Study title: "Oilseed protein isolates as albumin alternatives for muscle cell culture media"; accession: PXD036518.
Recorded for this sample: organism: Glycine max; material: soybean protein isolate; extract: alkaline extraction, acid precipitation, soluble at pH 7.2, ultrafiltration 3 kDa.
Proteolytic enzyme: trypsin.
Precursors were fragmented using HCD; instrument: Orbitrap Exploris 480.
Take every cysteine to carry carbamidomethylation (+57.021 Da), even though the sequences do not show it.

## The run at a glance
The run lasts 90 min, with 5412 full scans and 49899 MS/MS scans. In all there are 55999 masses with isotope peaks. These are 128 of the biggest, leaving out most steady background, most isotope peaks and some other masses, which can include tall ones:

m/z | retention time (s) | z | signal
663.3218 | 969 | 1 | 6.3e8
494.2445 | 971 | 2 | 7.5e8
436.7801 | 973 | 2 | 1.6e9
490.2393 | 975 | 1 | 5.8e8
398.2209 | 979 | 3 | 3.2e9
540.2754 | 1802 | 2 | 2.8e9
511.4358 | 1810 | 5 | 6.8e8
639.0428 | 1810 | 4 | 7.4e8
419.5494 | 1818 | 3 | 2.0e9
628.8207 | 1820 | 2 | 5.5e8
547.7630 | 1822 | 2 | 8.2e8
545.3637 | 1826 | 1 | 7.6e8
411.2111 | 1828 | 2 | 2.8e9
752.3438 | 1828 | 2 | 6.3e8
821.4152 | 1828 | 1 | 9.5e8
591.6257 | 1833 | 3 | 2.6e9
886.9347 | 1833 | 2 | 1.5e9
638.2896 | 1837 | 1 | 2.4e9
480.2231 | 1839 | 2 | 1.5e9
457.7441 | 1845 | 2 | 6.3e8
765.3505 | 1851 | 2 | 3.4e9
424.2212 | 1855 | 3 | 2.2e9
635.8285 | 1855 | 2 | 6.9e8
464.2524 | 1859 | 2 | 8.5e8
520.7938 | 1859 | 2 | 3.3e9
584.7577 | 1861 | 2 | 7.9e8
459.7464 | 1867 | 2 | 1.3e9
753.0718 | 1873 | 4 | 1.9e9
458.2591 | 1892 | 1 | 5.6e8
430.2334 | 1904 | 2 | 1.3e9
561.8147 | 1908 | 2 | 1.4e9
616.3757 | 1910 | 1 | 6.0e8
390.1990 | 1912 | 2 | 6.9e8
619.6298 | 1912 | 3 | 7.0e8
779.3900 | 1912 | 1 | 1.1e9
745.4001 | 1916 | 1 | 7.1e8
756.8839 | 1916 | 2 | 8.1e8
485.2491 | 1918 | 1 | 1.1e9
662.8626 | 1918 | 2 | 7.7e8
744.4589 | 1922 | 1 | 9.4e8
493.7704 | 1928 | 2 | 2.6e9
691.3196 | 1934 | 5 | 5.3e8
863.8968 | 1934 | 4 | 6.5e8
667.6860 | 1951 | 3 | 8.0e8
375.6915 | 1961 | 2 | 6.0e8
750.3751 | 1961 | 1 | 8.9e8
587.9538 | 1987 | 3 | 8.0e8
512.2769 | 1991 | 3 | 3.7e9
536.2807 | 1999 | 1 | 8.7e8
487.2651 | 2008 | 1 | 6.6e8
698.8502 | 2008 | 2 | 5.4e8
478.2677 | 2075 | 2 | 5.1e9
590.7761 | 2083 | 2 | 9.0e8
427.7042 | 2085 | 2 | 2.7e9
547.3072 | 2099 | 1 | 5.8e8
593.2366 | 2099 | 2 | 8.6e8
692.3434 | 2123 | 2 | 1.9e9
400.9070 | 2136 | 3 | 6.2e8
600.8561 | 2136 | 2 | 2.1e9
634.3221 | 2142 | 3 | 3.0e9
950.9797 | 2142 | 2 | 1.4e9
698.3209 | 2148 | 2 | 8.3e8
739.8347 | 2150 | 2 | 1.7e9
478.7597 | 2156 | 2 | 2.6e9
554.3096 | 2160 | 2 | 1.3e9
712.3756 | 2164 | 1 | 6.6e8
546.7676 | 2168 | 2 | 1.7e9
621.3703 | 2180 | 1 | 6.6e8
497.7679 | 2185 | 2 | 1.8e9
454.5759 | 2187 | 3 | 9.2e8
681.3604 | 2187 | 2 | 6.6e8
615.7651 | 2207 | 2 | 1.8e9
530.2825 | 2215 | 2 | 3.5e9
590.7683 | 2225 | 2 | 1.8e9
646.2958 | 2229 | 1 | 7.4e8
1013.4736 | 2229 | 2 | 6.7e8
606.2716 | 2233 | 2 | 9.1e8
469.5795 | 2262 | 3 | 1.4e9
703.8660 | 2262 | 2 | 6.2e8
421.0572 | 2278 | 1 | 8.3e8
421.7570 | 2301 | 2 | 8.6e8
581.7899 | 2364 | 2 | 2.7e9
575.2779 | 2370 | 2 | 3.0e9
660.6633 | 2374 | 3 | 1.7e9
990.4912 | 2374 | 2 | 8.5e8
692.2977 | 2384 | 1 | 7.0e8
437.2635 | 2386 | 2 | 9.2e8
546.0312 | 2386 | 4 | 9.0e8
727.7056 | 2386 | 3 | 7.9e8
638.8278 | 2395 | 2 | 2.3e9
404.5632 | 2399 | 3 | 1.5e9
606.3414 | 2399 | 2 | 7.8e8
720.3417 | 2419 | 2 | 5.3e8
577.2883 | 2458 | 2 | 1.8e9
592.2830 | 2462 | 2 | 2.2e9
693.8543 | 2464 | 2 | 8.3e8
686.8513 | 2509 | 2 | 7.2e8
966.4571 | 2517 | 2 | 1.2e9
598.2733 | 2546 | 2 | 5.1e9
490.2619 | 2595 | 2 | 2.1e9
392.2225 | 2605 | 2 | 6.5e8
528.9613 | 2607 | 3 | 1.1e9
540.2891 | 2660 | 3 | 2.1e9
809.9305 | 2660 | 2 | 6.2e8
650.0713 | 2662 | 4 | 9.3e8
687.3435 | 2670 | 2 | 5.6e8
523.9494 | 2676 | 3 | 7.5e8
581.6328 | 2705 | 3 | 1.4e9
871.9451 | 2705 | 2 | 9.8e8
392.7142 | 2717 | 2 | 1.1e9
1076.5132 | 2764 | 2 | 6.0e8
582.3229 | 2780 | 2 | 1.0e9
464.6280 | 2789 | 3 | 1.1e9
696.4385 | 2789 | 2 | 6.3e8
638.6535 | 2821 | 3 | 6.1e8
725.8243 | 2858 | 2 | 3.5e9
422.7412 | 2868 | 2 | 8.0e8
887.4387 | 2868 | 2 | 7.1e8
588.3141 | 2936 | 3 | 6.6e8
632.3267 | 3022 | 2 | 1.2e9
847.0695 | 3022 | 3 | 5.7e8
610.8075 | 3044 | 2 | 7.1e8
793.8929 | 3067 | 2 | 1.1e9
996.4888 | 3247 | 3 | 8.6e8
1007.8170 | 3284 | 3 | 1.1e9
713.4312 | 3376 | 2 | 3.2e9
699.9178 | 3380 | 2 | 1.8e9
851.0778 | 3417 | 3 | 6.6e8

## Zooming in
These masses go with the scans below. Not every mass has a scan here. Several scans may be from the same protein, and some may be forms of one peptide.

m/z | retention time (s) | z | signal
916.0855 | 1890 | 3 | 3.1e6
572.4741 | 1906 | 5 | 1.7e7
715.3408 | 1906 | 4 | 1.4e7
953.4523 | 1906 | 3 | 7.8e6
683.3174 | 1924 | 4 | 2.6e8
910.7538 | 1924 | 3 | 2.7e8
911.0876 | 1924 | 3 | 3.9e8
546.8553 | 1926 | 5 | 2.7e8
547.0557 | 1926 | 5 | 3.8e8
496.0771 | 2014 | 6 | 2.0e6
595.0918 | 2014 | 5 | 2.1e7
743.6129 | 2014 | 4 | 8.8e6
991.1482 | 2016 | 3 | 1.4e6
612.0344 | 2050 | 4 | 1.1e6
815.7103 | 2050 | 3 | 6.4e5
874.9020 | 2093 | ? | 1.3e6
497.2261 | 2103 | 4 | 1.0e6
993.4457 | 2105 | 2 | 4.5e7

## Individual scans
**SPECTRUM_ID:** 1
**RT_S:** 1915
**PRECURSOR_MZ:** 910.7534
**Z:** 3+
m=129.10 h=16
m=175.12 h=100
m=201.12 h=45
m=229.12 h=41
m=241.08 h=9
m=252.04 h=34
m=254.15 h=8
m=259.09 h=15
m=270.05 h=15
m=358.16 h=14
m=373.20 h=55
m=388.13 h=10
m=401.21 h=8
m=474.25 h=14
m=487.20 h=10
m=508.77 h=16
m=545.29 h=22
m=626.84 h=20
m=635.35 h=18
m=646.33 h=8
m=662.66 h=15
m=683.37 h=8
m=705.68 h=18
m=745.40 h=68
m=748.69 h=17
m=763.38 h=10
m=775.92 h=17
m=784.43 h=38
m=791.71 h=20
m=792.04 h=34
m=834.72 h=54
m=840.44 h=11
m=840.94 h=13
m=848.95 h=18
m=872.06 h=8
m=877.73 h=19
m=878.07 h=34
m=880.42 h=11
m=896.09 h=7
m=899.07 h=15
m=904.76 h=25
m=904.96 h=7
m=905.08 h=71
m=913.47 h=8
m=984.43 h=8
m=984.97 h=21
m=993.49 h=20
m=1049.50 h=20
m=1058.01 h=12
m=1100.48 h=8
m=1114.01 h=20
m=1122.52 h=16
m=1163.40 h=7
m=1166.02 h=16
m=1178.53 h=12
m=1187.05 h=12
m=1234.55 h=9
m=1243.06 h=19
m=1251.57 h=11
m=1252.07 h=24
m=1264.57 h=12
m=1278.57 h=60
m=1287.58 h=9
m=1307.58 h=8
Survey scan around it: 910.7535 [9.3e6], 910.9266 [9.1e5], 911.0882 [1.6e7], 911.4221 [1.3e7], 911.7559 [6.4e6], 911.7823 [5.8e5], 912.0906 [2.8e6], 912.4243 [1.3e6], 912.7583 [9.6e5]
Matched peaks: 175.12 y1 +R; 401.21 y3 +PE; 763.38 y6 +PQH; 508.77 y8++ +PR; 635.35 y10++ +PR; 784.43 y13++ +GQI; 848.95 y14++ +E; 913.47 y15++ +E; 993.49 y16++ +C; 1058.01 y17++ +E; 1122.52 y18++ +E; 1187.05 y19++ +E; 791.71 y19+++; 1251.57 y20++ +E; 834.72 y20+++; 877.73 y21+++ +E; 229.12 b2 +VE; 358.16 b3 +E; 487.20 b4 +E; 1163.40 b9; 1278.57 b21++; 626.84 y10-NH3++; 683.37 y11-NH3++; 775.92 y13-NH3++; 840.44 y14-NH3++; 904.96 y15-NH3++; 984.97 y16-NH3++; 1049.50 y17-NH3++; 1114.01 y18-NH3++; 1178.53 y19-NH3++; 1243.06 y20-NH3++; 1307.58 y21-NH3++; 201.12 a2; 904.76 prec-H2O+++; 905.08 prec-NH3+++; 241.08 internal-EE-H2O; 259.09 internal-EE; 388.13 internal-EEE; 792.04 y19+++ M+1; 840.94 y14-NH3++ M+1; 878.07 y21+++ M+1; 1252.07 y20++ M+1
ID: VEEEEECEEGQIPRPRPQHPER - 0.99
From: Beta-conglycinin alpha' subunit (CG-1, P11827)

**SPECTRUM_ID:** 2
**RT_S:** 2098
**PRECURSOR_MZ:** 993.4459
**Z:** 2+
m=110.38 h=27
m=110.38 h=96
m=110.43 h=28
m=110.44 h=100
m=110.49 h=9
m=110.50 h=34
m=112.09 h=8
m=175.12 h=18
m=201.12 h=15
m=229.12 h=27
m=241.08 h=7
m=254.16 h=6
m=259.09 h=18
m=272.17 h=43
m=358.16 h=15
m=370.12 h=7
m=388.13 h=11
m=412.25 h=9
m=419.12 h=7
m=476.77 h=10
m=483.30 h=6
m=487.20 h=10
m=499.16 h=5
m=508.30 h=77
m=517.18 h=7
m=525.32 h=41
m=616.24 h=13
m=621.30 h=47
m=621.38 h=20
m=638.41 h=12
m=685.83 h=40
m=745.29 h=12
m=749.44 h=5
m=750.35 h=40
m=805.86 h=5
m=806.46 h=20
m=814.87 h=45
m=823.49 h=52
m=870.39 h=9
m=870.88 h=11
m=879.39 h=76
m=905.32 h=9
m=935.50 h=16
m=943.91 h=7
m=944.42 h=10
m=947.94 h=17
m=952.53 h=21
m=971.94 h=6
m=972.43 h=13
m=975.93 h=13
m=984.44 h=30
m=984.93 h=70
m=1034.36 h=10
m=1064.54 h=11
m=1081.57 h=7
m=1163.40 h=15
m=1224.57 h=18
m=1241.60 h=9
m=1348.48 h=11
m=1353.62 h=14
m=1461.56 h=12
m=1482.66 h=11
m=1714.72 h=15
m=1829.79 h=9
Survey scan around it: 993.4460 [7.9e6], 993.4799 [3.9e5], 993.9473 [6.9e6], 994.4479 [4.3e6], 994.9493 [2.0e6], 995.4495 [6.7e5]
Relative to scan 1, the neutral mass is about 744.36 Da lighter. Recurring here: scan 1's b2, b3, b4, b9 and y1. Moved by the same mass, divided by the ion's charge: that scan's y14++ to 476.77 (y8++ here), y16++ to 621.30 (y10++ here), y17++ to 685.83 (y11++ here), y18++ to 750.35 (y12++ here), y19++ to 814.87 (y13++ here).
Matched peaks: 175.12 y1 +R; 272.17 y2 +P; 525.32 y4 +PR; 638.41 y5 +I; 823.49 y7 +GQ; 952.53 y8 +E; 476.77 y8++; 1081.57 y9 +E; 1241.60 y10 +C; 621.30 y10++; 685.83 y11++ +E; 750.35 y12++ +E; 814.87 y13++ +E; 879.39 y14++ +E; 943.91 y15++ +E; 229.12 b2 +VE; 358.16 b3 +E; 487.20 b4 +E; 616.24 b5 +E; 745.29 b6 +E; 905.32 b7 +C; 1034.36 b8 +E; 1163.40 b9 +E; 1348.48 b11 +GQ; 1461.56 b12 +I; 1714.72 b14 +PR; 254.16 y2-H2O; 508.30 y4-NH3; 621.38 y5-NH3; 749.44 y6-NH3; 806.46 y7-NH3; 935.50 y8-NH3; 1064.54 y9-NH3; 1224.57 y10-NH3; 1353.62 y11-NH3; 1482.66 y12-NH3; 805.86 y13-H2O++; 870.39 y14-H2O++; 870.88 y14-NH3++; 201.12 a2; 984.44 prec-H2O++; 984.93 prec-NH3++; 241.08 internal-EE-H2O; 259.09 internal-EE; 370.12 internal-EEE-H2O; 388.13 internal-EEE; 419.12 internal-EEC; 517.18 internal-EEEE; 112.09 imm(R-NH3)
ID: VEEEEECEEGQIPRPR - 0.99
From: Beta-conglycinin alpha' subunit (CG-1, P11827)

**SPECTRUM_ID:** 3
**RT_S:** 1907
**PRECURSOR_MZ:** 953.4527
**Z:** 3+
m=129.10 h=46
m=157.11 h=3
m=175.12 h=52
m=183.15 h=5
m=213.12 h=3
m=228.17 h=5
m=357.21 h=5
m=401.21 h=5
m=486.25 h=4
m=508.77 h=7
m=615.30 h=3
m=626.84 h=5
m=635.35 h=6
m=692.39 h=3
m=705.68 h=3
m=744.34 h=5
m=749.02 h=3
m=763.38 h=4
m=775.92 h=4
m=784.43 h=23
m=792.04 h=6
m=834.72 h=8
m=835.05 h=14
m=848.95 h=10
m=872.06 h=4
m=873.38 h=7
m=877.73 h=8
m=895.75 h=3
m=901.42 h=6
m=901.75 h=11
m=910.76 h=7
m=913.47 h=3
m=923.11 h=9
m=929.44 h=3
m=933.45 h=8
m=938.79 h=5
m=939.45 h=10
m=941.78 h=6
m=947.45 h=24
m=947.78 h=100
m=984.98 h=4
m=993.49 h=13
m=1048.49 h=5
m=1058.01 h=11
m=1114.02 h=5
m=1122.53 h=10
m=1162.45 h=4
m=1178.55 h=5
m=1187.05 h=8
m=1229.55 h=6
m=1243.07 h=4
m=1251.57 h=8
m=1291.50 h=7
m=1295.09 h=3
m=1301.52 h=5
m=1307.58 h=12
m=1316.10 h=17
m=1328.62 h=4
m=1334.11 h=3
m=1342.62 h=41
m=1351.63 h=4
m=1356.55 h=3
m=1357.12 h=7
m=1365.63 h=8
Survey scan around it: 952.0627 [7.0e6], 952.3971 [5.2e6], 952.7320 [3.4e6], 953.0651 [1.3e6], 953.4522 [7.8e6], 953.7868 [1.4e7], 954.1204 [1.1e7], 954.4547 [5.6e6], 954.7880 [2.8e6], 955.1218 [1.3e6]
Against scan 1, this peptide measures about 128.10 Da heavier. The peaks in common include scan 1's y15++, y16++, y17++, y18++, y19++, y20++, y20+++ and y21+++. Moved by the same mass, divided by the ion's charge: that scan's b2 to 357.21 (b3 here), b3 to 486.25 (b4 here), b4 to 615.30 (b5 here), b9 to 1291.50 (b10 here), b21++ to 1342.62 (b22++ here).
Matched peaks: 175.12 y1 +R; 401.21 y3 +PE; 763.38 y6 +PQH; 508.77 y8++ +PR; 635.35 y10++ +PR; 784.43 y13++ +GQI; 848.95 y14++ +E; 913.47 y15++ +E; 993.49 y16++ +C; 1058.01 y17++ +E; 1122.53 y18++ +E; 1187.05 y19++ +E; 1251.57 y20++ +E; 834.72 y20+++; 1316.10 y21++ +E; 877.73 y21+++; 1365.63 y22++ +V; 910.76 y22+++; 228.17 b2 +KV; 357.21 b3 +E; 486.25 b4 +E; 615.30 b5 +E; 744.34 b6 +E; 873.38 b7 +E; 1162.45 b9 +CE; 1291.50 b10 +E; 1048.49 b17++; 1342.62 b22++; 157.11 y1-H2O; 626.84 y10-NH3++; 775.92 y13-NH3++; 984.98 y16-NH3++; 1114.02 y18-NH3++; 1243.07 y20-NH3++; 1307.58 y21-NH3++; 1357.12 y22-NH3++; 1334.11 b22-NH3++; 947.45 prec-H2O+++; 947.78 prec-NH3+++; 835.05 y20+++ M+1
ID: KVEEEEECEEGQIPRPRPQHPER - 0.99
From: Beta-conglycinin alpha' subunit (CG-1, P11827)

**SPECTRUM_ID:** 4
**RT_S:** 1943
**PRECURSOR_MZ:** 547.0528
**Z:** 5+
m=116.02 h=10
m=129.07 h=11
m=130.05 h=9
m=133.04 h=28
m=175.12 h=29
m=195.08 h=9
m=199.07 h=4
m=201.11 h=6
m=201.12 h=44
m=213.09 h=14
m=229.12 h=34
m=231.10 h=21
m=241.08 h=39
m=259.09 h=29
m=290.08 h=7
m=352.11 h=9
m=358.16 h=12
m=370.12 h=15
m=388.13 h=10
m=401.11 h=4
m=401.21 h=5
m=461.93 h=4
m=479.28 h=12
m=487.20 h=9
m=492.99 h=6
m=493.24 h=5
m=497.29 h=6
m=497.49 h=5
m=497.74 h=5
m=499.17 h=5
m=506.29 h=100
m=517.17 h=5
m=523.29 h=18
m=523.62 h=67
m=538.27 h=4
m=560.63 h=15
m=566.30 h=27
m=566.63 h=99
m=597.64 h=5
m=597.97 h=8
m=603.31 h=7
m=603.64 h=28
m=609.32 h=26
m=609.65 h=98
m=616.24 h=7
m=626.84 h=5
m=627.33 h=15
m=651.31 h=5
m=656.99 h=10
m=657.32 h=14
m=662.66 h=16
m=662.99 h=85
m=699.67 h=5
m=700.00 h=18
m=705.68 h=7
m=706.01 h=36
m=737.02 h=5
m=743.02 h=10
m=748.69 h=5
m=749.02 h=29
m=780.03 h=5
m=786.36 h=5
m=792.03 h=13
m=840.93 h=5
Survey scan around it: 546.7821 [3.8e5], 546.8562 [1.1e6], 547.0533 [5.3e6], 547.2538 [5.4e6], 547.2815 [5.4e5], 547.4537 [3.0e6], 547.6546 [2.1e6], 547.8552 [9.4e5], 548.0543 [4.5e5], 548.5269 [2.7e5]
Matched peaks: 175.12 y1 +R; 401.21 y3 +PE; 201.11 y3++; 538.27 y4 +H; 523.62 y13+++; 566.63 y14+++ +E; 609.65 y15+++ +E; 662.99 y16+++ +C; 706.01 y17+++ +E; 749.02 y18+++ +E; 792.03 y19+++ +E; 229.12 b2 +VE; 358.16 b3 +E; 487.20 b4 +E; 616.24 b5 +E; 626.84 y10-NH3++; 840.93 y14-NH3++; 201.12 a2; 231.10 internal-EE-CO; 241.08 internal-EE-H2O; 259.09 internal-EE; 290.08 internal-EC; 370.12 internal-EEE-H2O; 388.13 internal-EEE; 517.17 internal-EEEE; 133.04 imm(C(cam))
ID: VEEEEECEEGQ(deam)IPRPRPQHPER - 0.50; VEEEEECEEGQIPRPRPQ(deam)HPER - 0.35
Too few site-determining ions to place the modification firmly.
From: Beta-conglycinin alpha' subunit (CG-1, P11827)

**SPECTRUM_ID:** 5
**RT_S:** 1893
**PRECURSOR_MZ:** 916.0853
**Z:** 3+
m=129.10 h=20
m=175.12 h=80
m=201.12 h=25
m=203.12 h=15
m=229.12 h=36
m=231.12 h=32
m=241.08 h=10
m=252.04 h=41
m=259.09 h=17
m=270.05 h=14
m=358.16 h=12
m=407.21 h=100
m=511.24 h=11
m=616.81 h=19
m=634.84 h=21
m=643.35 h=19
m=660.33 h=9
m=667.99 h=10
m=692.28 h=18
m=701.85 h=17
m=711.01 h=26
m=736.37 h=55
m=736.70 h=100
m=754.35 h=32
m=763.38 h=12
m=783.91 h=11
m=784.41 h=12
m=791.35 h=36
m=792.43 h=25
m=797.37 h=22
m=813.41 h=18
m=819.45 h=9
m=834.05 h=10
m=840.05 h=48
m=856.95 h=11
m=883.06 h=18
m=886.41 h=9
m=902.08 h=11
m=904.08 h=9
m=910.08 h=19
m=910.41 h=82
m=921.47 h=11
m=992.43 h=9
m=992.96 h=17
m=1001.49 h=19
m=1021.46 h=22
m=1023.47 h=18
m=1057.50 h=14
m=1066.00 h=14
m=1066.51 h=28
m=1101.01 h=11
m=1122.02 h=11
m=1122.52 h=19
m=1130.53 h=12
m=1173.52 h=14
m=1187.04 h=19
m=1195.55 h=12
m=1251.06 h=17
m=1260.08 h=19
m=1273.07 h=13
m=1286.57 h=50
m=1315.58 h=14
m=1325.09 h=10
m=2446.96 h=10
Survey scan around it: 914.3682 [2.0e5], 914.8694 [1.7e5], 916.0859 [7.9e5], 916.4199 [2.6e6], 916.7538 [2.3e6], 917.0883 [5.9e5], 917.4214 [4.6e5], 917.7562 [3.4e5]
Matched peaks: 175.12 y1 +R; 763.38 y6; 643.35 y10++; 792.43 y13++ +GQI; 856.95 y14++ +E; 921.47 y15++ +E; 1001.49 y16++ +C; 1066.00 y17++ +E; 1130.53 y18++ +E; 840.05 y20+++ +EE; 883.06 y21+++ +E; 229.12 b2 +VE; 358.16 b3 +E; 992.43 b16++; 1173.52 b19++ +PQH; 1286.57 b21++ +PE; 634.84 y10-NH3++; 783.91 y13-NH3++; 1057.50 y17-NH3++; 1122.02 y18-NH3++; 1251.06 y20-NH3++; 1315.58 y21-NH3++; 201.12 a2; 910.08 prec-H2O+++; 910.41 prec-NH3+++; 784.41 y13-NH3++ M+1; 1122.52 y18-NH3++ M+1
ID: VEEEEECEEGQIP(ox)RPRPQHPER - 0.35; VEEEEECEEGQIPRP(ox)RPQHPER - 0.35
Too few site-determining ions to place the modification firmly.
From: Beta-conglycinin alpha' subunit (CG-1, P11827), if the peptide is right

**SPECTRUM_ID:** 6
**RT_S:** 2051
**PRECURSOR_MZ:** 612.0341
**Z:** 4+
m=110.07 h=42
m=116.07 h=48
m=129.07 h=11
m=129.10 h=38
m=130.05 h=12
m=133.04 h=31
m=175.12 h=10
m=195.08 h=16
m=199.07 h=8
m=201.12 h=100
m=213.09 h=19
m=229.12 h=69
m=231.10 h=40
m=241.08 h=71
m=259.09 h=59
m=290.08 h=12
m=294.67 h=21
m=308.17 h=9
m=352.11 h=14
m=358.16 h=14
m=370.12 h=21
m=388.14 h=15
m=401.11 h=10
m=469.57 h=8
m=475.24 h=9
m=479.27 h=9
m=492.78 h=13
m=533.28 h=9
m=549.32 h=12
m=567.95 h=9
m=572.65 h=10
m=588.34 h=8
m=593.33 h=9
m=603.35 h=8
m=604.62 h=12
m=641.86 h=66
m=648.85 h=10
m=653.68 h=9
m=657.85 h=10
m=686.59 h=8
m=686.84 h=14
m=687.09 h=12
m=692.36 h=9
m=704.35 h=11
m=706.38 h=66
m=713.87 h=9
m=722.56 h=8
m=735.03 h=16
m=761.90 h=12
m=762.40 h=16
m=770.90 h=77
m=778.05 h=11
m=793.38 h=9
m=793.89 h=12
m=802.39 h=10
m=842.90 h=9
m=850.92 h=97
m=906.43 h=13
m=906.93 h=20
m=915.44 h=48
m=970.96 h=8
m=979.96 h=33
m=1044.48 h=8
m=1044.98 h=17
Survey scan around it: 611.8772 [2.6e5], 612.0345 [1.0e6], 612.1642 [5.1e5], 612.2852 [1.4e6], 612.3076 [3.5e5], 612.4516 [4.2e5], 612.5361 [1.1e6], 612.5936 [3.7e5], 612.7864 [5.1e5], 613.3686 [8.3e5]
Against scan 1, this peptide measures about 285.13 Da lighter. Recurring here: that scan's b2 and b3. Moved by the same mass, divided by the ion's charge: that scan's y10++ to 492.78 (y8++ here), y13++ to 641.86 (y11++ here), y14++ to 706.38 (y12++ here), y15++ to 770.90 (y13++ here), y16++ to 850.92 (y14++ here).
Matched peaks: 116.07 y1 +P; 492.78 y8++; 549.32 y9++ +I; 641.86 y11++ +GQ; 706.38 y12++ +E; 770.90 y13++ +E; 850.92 y14++ +C; 915.44 y15++ +E; 979.96 y16++ +E; 1044.48 y17++ +E; 229.12 b2 +VE; 358.16 b3 +E; 761.90 y13-H2O++; 906.43 y15-H2O++; 906.93 y15-NH3++; 970.96 y16-H2O++; 201.12 a2; 231.10 internal-EE-CO; 241.08 internal-EE-H2O; 259.09 internal-EE; 290.08 internal-EC; 370.12 internal-EEE-H2O; 388.14 internal-EEE; 479.27 internal-PRPQ; 110.07 imm(H); 133.04 imm(C(cam)); 762.40 y13-H2O++ M+1; 1044.98 y17++ M+1
ID: VEEEEECEEGQIPRPRPQHP - 0.99
From: Beta-conglycinin alpha' subunit (CG-1, P11827)

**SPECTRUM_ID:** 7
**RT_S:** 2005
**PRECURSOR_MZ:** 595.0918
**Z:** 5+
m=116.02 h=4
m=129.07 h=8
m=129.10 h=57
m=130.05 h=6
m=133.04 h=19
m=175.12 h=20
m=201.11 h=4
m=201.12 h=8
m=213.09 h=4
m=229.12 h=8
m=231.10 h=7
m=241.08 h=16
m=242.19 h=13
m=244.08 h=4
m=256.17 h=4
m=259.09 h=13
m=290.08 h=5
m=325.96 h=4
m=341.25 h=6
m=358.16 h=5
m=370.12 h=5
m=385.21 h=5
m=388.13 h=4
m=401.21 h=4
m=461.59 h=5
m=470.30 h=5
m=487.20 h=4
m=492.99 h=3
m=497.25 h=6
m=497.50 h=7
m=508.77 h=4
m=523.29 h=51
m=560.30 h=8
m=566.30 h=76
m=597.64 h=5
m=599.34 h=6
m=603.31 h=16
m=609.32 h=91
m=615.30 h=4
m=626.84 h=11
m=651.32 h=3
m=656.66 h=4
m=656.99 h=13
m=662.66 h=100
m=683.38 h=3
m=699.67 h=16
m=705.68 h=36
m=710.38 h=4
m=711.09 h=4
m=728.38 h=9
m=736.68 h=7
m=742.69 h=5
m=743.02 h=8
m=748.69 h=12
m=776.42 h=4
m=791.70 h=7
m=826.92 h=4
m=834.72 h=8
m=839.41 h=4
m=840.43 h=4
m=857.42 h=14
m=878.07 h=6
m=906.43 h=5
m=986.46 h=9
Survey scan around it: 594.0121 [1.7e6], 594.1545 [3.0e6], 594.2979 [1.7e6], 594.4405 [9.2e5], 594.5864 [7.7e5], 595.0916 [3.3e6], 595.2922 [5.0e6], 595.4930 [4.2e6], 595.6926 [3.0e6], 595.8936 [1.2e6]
Compared with scan 3, the neutral mass is about 113.09 Da heavier. Shared peaks include that scan's y1, y3, y8++ and y20+++. Moved by the same mass: scan 3's b2 to 341.25 (b3 here), b3 to 470.30 (b4 here), b4 to 599.34 (b5 here), b5 to 728.38 (b6 here), b6 to 857.42 (b7 here).
Matched peaks: 175.12 y1 +R; 401.21 y3 +PE; 201.11 y3++; 508.77 y8++; 461.59 y11+++ +IPR; 523.29 y13+++ +GQ; 566.30 y14+++ +E; 609.32 y15+++ +E; 662.66 y16+++ +C; 705.68 y17+++ +E; 748.69 y18+++ +E; 791.70 y19+++ +E; 834.72 y20+++ +E; 242.19 b2 +LK; 341.25 b3 +V; 470.30 b4 +E; 599.34 b5 +E; 728.38 b6 +E; 857.42 b7 +E; 986.46 b8 +E; 626.84 y10-NH3++; 683.38 y11-NH3++; 840.43 y14-NH3++; 710.38 b6-H2O; 839.41 b7-H2O; 201.12 internal-VE-CO; 229.12 internal-VE; 231.10 internal-EE-CO; 241.08 internal-EE-H2O; 259.09 internal-EE; 290.08 internal-EC; 358.16 internal-VEE; 370.12 internal-EEE-H2O; 388.13 internal-EEE; 487.20 internal-VEEE; 133.04 imm(C(cam))
ID: LKVEEEEECEEGQIPRPRPQHPER - 0.99
From: Beta-conglycinin alpha' subunit (CG-1, P11827)

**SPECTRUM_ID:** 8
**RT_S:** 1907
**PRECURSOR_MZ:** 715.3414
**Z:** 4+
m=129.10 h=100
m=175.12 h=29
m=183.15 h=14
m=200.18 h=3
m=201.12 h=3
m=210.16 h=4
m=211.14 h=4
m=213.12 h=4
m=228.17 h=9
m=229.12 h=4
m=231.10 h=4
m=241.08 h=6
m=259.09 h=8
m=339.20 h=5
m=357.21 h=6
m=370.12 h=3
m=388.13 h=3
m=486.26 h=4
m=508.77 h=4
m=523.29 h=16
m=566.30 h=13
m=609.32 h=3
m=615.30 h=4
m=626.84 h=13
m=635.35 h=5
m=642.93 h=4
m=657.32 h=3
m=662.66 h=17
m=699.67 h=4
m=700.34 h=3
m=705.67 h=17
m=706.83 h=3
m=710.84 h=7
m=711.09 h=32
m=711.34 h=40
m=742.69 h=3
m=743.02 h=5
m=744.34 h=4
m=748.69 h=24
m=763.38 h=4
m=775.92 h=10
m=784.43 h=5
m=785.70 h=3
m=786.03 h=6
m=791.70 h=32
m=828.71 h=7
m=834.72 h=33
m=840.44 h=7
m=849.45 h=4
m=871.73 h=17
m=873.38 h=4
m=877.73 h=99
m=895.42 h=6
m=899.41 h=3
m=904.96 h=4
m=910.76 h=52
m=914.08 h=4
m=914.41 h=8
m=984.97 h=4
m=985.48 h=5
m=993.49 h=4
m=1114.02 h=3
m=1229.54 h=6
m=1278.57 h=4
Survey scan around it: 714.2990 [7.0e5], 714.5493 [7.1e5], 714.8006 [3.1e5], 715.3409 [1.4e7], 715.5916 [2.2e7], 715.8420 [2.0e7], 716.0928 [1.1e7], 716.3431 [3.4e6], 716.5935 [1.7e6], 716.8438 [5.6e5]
The same neutral mass as scan 3, at another charge and at about the same time. Shared peaks include that scan's y6, y8++, y10++, y13++, y16++, y20+++, y21+++ and y22+++.
Matched peaks: 175.12 y1 +R; 763.38 y6; 508.77 y8++ +PR; 635.35 y10++ +PR; 784.43 y13++ +GQI; 523.29 y13+++; 566.30 y14+++ +E; 609.32 y15+++ +E; 993.49 y16++ +C; 662.66 y16+++; 705.67 y17+++ +E; 748.69 y18+++ +E; 791.70 y19+++ +E; 834.72 y20+++ +E; 877.73 y21+++ +E; 910.76 y22+++ +V; 228.17 b2 +KV; 357.21 b3 +E; 486.26 b4 +E; 615.30 b5 +E; 744.34 b6 +E; 873.38 b7 +E; 895.42 b22+++; 626.84 y10-NH3++; 775.92 y13-NH3++; 840.44 y14-NH3++; 904.96 y15-NH3++; 984.97 y16-NH3++; 1114.02 y18-NH3++; 210.16 b2-H2O; 211.14 b2-NH3; 339.20 b3-H2O; 200.18 a2; 710.84 prec-H2O++++; 711.09 prec-NH3++++; 201.12 internal-VE-CO; 229.12 internal-VE; 231.10 internal-EE-CO; 241.08 internal-EE-H2O; 259.09 internal-EE; 370.12 internal-EEE-H2O; 388.13 internal-EEE; 711.34 prec-NH3++++ M+1; 985.48 y16-NH3++ M+1
ID: KVEEEEECEEGQIPRPRPQHPER - 0.99
From: Beta-conglycinin alpha' subunit (CG-1, P11827)

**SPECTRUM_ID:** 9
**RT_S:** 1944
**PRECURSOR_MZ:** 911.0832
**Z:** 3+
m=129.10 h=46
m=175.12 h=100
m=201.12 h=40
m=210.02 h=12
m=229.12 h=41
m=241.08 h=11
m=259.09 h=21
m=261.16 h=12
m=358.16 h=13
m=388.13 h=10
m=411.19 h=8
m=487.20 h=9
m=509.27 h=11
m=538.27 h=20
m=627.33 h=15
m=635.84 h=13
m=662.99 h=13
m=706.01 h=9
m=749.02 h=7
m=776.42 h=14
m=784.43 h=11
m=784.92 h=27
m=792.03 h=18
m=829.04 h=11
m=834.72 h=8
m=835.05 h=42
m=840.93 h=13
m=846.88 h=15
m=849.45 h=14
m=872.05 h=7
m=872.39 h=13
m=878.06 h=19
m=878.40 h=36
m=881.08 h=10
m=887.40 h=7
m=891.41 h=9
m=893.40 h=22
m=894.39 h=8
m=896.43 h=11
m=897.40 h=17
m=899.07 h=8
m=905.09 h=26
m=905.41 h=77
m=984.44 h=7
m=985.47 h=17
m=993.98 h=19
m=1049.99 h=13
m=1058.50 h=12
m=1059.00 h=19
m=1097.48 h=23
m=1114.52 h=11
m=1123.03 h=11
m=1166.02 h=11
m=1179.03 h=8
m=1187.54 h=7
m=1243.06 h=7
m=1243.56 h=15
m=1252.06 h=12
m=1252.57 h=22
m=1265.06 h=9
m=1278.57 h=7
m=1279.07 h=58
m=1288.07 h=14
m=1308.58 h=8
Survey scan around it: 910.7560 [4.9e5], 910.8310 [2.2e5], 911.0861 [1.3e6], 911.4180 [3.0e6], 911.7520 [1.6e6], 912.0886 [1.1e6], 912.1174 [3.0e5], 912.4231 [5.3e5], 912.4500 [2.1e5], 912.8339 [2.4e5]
Compared with scan 1, this peptide measures about 0.99 Da heavier. Shared peaks include that scan's b2, b3, b4 and y1. Shifted by that mass, divided by the ion's charge: scan 1's b21++ to 1279.07, y8++ to 509.27, y10++ to 635.84, y13++ to 784.92, y14++ to 849.45.
Matched peaks: 175.12 y1 +R; 538.27 y4 +HPE; 509.27 y8++; 635.84 y10++ +PR; 784.92 y13++ +GQI; 849.45 y14++ +E; 993.98 y16++ +CE; 1058.50 y17++ +E; 1123.03 y18++ +E; 1187.54 y19++ +E; 792.03 y19+++; 1252.06 y20++ +E; 835.05 y20+++; 878.06 y21+++ +E; 229.12 b2 +VE; 358.16 b3 +E; 487.20 b4 +E; 984.44 b16++; 1097.48 b18++ +PQ(deam); 1166.02 b19++ +H; 1279.07 b21++ +PE; 627.33 y10-NH3++; 776.42 y13-NH3++; 840.93 y14-NH3++; 985.47 y16-NH3++; 1049.99 y17-NH3++; 1114.52 y18-NH3++; 1179.03 y19-NH3++; 1243.06 y20-H2O++; 1243.56 y20-NH3++; 201.12 a2; 905.09 prec-H2O+++; 905.41 prec-NH3+++; 241.08 internal-EE-H2O; 259.09 internal-EE; 388.13 internal-EEE; 878.40 y21+++ M+1; 1059.00 y17++ M+1; 1252.57 y20++ M+1
ID: VEEEEECEEGQIPRPRPQ(deam)HPER - 0.95
From: Beta-conglycinin alpha' subunit (CG-1, P11827)

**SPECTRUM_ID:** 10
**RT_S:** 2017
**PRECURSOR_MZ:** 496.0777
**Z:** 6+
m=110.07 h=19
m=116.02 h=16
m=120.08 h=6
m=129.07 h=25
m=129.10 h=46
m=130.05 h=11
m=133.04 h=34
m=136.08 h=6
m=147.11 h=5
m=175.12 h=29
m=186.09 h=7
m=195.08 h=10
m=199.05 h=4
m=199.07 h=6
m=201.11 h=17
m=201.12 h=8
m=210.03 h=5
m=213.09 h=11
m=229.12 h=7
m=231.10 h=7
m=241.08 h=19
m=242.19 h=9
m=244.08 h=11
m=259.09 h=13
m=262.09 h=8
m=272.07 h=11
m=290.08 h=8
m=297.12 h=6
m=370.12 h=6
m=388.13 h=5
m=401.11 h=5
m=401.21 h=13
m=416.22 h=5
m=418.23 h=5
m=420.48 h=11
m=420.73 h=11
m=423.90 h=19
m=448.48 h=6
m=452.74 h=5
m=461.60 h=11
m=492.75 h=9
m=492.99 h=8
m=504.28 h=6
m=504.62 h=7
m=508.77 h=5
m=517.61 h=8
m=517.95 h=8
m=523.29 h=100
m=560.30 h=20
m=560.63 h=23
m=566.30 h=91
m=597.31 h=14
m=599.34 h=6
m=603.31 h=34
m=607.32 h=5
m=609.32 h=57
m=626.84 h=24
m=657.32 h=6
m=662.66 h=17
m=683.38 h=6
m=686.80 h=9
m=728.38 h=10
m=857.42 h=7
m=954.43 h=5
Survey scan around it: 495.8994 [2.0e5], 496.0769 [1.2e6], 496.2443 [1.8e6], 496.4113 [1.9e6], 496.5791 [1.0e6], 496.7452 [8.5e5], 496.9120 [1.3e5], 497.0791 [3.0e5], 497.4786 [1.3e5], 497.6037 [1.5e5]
Same neutral mass as scan 7, in a different charge state and at about the same time. Recurring here: that scan's y3, y3++, y8++, y11+++, y13+++, y14+++, y15+++ and y16+++.
Matched peaks: 175.12 y1 +R; 401.21 y3 +PE; 201.11 y3++; 508.77 y8++; 423.90 y10+++ +PR; 461.60 y11+++ +I; 504.28 y12+++ +Q; 523.29 y13+++ +G; 566.30 y14+++ +E; 609.32 y15+++ +E; 662.66 y16+++ +C; 242.19 b2 +LK; 599.34 b5 +VEE; 728.38 b6 +E; 857.42 b7 +E; 626.84 y10-NH3++; 683.38 y11-NH3++; 186.09 internal-GQ; 201.12 internal-VE-CO; 229.12 internal-VE; 231.10 internal-EE-CO; 241.08 internal-EE-H2O; 259.09 internal-EE; 262.09 internal-EC-CO; 272.07 internal-EC-H2O; 290.08 internal-EC; 370.12 internal-EEE-H2O; 388.13 internal-EEE; 110.07 imm(H); 133.04 imm(C(cam)); 504.62 y12+++ M+1
ID: LKVEEEEECEEGQIPRPRPQHPER - 0.99
From: Beta-conglycinin alpha' subunit (CG-1, P11827)

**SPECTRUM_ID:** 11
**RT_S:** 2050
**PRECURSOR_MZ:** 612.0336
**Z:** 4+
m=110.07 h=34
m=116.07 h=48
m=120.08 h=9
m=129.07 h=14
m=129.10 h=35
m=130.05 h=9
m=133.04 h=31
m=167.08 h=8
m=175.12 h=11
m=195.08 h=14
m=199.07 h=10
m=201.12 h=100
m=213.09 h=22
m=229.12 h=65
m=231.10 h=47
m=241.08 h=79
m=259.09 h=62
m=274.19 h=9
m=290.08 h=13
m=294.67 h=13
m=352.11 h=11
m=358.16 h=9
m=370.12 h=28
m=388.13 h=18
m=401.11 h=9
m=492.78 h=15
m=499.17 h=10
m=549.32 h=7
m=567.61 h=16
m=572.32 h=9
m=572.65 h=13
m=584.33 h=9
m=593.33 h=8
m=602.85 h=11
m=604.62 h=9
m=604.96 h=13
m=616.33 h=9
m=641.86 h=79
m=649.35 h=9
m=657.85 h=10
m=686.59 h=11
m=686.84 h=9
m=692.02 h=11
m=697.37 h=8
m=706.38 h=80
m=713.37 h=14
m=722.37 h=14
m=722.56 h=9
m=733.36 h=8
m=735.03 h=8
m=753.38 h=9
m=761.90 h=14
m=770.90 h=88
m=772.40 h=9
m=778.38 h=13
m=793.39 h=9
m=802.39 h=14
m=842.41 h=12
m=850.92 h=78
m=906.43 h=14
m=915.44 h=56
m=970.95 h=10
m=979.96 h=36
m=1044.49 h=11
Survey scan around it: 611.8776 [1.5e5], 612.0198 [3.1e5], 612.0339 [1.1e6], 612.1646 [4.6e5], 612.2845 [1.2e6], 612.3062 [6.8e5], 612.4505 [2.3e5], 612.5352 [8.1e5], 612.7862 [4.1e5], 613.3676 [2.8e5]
The same precursor as scan 6 and at about the same time. The peaks in common include scan 6's y9++, y11++, y12++, y13++, y14++, y15++, y16++ and y17++.
Matched peaks: 116.07 y1 +P; 492.78 y8++; 549.32 y9++ +I; 641.86 y11++ +GQ; 706.38 y12++ +E; 770.90 y13++ +E; 850.92 y14++ +C; 567.61 y14+++; 915.44 y15++ +E; 979.96 y16++ +E; 1044.49 y17++ +E; 229.12 b2 +VE; 358.16 b3 +E; 697.37 y12-H2O++; 761.90 y13-H2O++; 842.41 y14-NH3++; 906.43 y15-H2O++; 970.95 y16-H2O++; 201.12 a2; 231.10 internal-EE-CO; 241.08 internal-EE-H2O; 259.09 internal-EE; 290.08 internal-EC; 370.12 internal-EEE-H2O; 388.13 internal-EEE; 616.33 internal-PRPQH; 110.07 imm(H); 133.04 imm(C(cam))
ID: VEEEEECEEGQIPRPRPQHP - 0.99
From: Beta-conglycinin alpha' subunit (CG-1, P11827)

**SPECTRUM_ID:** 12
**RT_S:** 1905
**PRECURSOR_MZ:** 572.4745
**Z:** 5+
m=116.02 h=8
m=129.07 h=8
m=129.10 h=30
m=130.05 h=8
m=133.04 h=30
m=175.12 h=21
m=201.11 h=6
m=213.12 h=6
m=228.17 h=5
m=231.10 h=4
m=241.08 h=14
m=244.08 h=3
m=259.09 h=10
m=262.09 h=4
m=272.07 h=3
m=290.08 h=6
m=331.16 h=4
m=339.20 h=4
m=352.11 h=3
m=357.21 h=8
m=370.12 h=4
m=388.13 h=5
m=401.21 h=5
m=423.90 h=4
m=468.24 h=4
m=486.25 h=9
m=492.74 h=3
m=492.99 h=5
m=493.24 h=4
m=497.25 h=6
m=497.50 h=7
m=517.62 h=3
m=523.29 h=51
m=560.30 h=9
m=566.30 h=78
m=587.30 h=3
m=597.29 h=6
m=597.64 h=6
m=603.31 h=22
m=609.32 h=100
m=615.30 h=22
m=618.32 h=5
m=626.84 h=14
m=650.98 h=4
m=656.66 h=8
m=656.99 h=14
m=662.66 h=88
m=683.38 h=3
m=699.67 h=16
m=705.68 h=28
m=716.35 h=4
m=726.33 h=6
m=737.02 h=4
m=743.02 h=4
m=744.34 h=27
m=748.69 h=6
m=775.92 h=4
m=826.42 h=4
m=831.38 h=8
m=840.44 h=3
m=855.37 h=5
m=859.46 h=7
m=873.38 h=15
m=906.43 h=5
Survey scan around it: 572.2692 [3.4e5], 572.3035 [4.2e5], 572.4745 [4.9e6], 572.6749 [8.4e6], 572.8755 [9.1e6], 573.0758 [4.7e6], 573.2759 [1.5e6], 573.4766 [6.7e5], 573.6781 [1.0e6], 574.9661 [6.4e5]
The same neutral mass as scan 3, in a different charge state and at about the same time. The peaks in common include scan 3's b2, b3, b4, b5, b6, b7, y1 and y3.
Matched peaks: 175.12 y1 +R; 401.21 y3 +PE; 201.11 y3++; 423.90 y10+++; 523.29 y13+++ +GQI; 566.30 y14+++ +E; 609.32 y15+++ +E; 662.66 y16+++ +C; 705.68 y17+++ +E; 748.69 y18+++ +E; 228.17 b2 +KV; 357.21 b3 +E; 486.25 b4 +E; 615.30 b5 +E; 744.34 b6 +E; 873.38 b7 +E; 626.84 y10-NH3++; 683.38 y11-NH3++; 775.92 y13-NH3++; 840.44 y14-NH3++; 339.20 b3-H2O; 468.24 b4-H2O; 597.29 b5-H2O; 726.33 b6-H2O; 855.37 b7-H2O; 587.30 a5; 716.35 a6; 231.10 internal-EE-CO; 241.08 internal-EE-H2O; 259.09 internal-EE; 262.09 internal-EC-CO; 272.07 internal-EC-H2O; 290.08 internal-EC; 370.12 internal-EEE-H2O; 388.13 internal-EEE; 133.04 imm(C(cam))
ID: KVEEEEECEEGQIPRPRPQHPER - 0.99
From: Beta-conglycinin alpha' subunit (CG-1, P11827)

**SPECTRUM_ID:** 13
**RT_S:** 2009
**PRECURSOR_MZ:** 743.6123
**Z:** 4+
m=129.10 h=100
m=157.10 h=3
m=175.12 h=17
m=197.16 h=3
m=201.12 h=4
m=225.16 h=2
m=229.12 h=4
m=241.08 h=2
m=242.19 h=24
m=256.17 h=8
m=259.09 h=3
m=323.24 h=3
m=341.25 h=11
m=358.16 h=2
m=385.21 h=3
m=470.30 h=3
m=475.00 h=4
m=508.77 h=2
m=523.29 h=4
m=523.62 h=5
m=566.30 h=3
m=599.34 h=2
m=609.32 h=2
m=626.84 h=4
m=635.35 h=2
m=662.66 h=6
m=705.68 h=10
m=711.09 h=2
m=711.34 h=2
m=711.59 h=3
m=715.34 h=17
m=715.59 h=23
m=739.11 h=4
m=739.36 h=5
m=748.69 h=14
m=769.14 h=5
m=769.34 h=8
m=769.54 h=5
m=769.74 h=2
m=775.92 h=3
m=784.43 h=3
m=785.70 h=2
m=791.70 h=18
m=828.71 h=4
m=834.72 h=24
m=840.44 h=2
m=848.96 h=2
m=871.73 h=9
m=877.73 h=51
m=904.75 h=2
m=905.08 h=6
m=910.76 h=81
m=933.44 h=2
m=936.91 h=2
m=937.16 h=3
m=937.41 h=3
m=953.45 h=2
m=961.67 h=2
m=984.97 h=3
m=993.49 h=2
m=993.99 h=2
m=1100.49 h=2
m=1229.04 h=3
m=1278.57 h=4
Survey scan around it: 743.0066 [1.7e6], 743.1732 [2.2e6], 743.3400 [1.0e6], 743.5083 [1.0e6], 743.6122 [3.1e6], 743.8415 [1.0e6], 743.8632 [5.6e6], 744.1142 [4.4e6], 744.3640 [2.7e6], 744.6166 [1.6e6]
Same neutral mass as scan 10, at another charge and at about the same time. Shared peaks include that scan's b2, b5, y1, y8++, y13+++, y14+++, y15+++ and y16+++.
Matched peaks: 175.12 y1 +R; 508.77 y8++; 635.35 y10++ +PR; 784.43 y13++ +GQI; 523.29 y13+++; 848.96 y14++ +E; 566.30 y14+++; 609.32 y15+++ +E; 993.49 y16++ +C; 662.66 y16+++; 705.68 y17+++ +E; 748.69 y18+++ +E; 791.70 y19+++ +E; 834.72 y20+++ +E; 877.73 y21+++ +E; 910.76 y22+++ +V; 953.45 y23+++ +K; 715.34 y23++++; 242.19 b2 +LK; 341.25 b3 +V; 470.30 b4 +E; 599.34 b5 +E; 626.84 y10-NH3++; 775.92 y13-NH3++; 840.44 y14-NH3++; 984.97 y16-NH3++; 225.16 b2-NH3; 323.24 b3-H2O; 739.11 prec-H2O++++; 739.36 prec-NH3++++; 201.12 internal-VE-CO; 229.12 internal-VE; 241.08 internal-EE-H2O; 259.09 internal-EE; 358.16 internal-VEE; 523.62 y13+++ M+1; 715.59 y23++++ M+1; 993.99 y16++ M+1
ID: LKVEEEEECEEGQIPRPRPQHPER - 0.99
From: Beta-conglycinin alpha' subunit (CG-1, P11827)

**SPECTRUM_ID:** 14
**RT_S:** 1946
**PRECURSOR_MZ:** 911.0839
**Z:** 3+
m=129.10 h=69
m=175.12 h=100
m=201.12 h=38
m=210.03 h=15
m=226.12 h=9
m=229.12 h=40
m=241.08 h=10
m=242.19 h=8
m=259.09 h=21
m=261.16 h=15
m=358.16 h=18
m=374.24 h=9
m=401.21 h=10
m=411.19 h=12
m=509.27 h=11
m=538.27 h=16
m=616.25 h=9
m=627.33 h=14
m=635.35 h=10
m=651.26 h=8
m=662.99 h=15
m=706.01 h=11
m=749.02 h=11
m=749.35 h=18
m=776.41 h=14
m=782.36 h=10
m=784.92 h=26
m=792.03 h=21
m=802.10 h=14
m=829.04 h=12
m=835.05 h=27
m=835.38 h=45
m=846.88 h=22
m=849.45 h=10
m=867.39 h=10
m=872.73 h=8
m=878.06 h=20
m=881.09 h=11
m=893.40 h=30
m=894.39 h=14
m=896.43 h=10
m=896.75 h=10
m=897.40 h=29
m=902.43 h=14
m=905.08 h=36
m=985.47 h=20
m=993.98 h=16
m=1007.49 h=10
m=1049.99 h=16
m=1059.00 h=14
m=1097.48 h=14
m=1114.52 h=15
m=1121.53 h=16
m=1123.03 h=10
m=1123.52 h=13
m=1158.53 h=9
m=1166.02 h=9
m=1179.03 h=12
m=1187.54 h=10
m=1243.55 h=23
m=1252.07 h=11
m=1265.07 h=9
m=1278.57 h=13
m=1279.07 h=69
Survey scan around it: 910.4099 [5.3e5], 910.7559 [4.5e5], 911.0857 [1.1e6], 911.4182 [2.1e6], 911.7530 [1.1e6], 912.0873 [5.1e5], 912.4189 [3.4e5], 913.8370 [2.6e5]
The same precursor as scan 9 and at about the same time. A modification may sit on another residue here, which would move the fragments between the two sites. Shared peaks include scan 9's y14++, y16++, y18++, y19++, y19+++, y20++, y20+++ and y21+++.
Matched peaks: 175.12 y1 +R; 401.21 y3 +PE; 538.27 y4 +H; 635.35 y10++; 784.92 y13++ +GQ(deam)I; 849.45 y14++ +E; 993.98 y16++ +CE; 1123.03 y18++ +EE; 1187.54 y19++ +E; 792.03 y19+++; 1252.07 y20++ +E; 835.05 y20+++; 878.06 y21+++ +E; 229.12 b2 +VE; 358.16 b3 +E; 616.25 b5 +EE; 1097.48 b18++; 1166.02 b19++ +H; 1279.07 b21++ +PE; 776.41 y13-NH3++; 985.47 y16-NH3++; 1049.99 y17-NH3++; 1114.52 y18-NH3++; 1179.03 y19-NH3++; 1243.55 y20-NH3++; 201.12 a2; 905.08 prec-H2O+++; 226.12 internal-PQ; 241.08 internal-EE-H2O; 259.09 internal-EE; 835.38 y20+++ M+1
ID: VEEEEECEEGQ(deam)IPRPRPQHPER - 0.70; VEEEEECEEGQIPRPRPQ(deam)HPER - 0.25
Too few site-determining ions to place the modification firmly.
From: Beta-conglycinin alpha' subunit (CG-1, P11827)

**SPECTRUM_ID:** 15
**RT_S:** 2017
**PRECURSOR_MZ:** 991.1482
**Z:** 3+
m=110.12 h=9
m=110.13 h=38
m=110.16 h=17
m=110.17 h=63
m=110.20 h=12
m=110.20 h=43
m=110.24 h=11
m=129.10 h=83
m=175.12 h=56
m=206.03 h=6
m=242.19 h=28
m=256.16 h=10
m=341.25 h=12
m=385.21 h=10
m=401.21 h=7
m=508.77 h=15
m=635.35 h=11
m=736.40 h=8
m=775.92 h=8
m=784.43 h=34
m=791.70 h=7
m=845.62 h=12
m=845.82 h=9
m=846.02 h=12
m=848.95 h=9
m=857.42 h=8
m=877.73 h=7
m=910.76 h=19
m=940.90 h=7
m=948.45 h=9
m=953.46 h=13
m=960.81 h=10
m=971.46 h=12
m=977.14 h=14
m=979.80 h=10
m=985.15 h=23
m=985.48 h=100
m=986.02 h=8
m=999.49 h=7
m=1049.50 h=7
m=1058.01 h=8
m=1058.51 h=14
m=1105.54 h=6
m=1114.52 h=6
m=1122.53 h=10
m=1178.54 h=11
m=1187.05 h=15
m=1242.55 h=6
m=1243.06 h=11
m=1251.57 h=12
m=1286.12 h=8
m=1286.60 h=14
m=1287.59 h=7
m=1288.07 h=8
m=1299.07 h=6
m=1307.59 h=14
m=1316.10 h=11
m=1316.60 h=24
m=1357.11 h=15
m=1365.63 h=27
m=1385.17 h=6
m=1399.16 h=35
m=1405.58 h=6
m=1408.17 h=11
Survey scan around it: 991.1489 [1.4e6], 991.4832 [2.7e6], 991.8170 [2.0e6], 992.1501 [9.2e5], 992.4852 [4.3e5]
The same neutral mass as scan 7, in a different charge state and at about the same time. Recurring here: scan 7's b2, b3, b7, y1, y3 and y8++.
Matched peaks: 175.12 y1 +R; 401.21 y3 +PE; 508.77 y8++; 635.35 y10++ +PR; 784.43 y13++ +GQI; 848.95 y14++ +E; 1058.01 y17++ +ECE; 1122.53 y18++ +E; 1187.05 y19++ +E; 1251.57 y20++ +E; 1316.10 y21++ +E; 877.73 y21+++; 1365.63 y22++ +V; 910.76 y22+++; 953.46 y23+++ +K; 242.19 b2 +LK; 341.25 b3 +V; 857.42 b7; 1286.12 b21++; 1399.16 b23++ +PE; 775.92 y13-NH3++; 1049.50 y17-NH3++; 1178.54 y19-NH3++; 1243.06 y20-NH3++; 1307.59 y21-NH3++; 1357.11 y22-NH3++; 985.15 prec-H2O+++; 985.48 prec-NH3+++; 1058.51 y17++ M+1; 1316.60 y21++ M+1
ID: LKVEEEEECEEGQIPRPRPQHPER - 0.99
From: Beta-conglycinin alpha' subunit (CG-1, P11827)

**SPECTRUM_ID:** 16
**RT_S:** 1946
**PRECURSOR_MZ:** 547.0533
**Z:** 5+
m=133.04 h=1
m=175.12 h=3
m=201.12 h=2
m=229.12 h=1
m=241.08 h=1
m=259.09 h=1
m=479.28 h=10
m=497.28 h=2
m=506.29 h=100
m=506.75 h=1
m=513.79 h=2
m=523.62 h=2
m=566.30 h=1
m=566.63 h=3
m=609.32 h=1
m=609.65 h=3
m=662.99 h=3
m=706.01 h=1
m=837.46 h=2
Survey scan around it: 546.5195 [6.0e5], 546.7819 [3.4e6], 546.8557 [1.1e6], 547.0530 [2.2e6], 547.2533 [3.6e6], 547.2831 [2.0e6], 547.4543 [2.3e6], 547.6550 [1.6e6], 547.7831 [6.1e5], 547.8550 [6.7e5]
Matched peaks: 175.12 y1 +R; 523.62 y13+++; 566.63 y14+++ +E; 609.65 y15+++ +E; 662.99 y16+++ +C; 706.01 y17+++ +E; 229.12 b2 +VE; 201.12 a2; 133.04 imm(C(cam))
ID: VEEEEECEEGQ(deam)IPRPRPQHPER - 0.25; VEEEEECEEGQIPRPRPQ(deam)HPER - 0.25; VEEEEECEEGQIPRPRPQHPER picked at isotope +1 - 0.05
From: Beta-conglycinin alpha' subunit (CG-1, P11827), if the peptide is right

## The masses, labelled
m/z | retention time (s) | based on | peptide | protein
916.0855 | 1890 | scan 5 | VEEEEECEEGQIP(ox)RPRPQHPER (only a guess) | CG-1, if the peptide is right
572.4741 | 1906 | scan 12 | KVEEEEECEEGQIPRPRPQHPER | CG-1
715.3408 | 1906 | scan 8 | KVEEEEECEEGQIPRPRPQHPER | CG-1
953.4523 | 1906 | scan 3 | KVEEEEECEEGQIPRPRPQHPER | CG-1
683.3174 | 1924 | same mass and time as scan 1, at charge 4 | VEEEEECEEGQIPRPRPQHPER | CG-1
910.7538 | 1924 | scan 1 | VEEEEECEEGQIPRPRPQHPER | CG-1
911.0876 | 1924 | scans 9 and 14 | VEEEEECEEGQIPRPRPQ(deam)HPER | CG-1
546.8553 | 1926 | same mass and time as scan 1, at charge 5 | VEEEEECEEGQIPRPRPQHPER | CG-1
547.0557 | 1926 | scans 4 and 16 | VEEEEECEEGQ(deam)IPRPRPQHPER (site uncertain) | CG-1
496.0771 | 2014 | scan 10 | LKVEEEEECEEGQIPRPRPQHPER | CG-1
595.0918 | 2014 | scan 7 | LKVEEEEECEEGQIPRPRPQHPER | CG-1
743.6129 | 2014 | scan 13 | LKVEEEEECEEGQIPRPRPQHPER | CG-1
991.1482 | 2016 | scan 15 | LKVEEEEECEEGQIPRPRPQHPER | CG-1
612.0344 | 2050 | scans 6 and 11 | VEEEEECEEGQIPRPRPQHP | CG-1
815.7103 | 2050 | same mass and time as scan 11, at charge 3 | VEEEEECEEGQIPRPRPQHP | CG-1
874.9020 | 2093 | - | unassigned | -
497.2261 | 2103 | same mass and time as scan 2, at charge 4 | VEEEEECEEGQIPRPR | CG-1
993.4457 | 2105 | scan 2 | VEEEEECEEGQIPRPR | CG-1

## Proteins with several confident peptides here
- Scans 1, 2, 3, 4, 6, 7, 8, 9, 10, 11, 12, 13, 14 and 15: 5 peptides of Beta-conglycinin alpha' subunit (CG-1, P11827). These scans cover residues 61-84 of its 621 residues. Scans 5 and 16 may belong here too.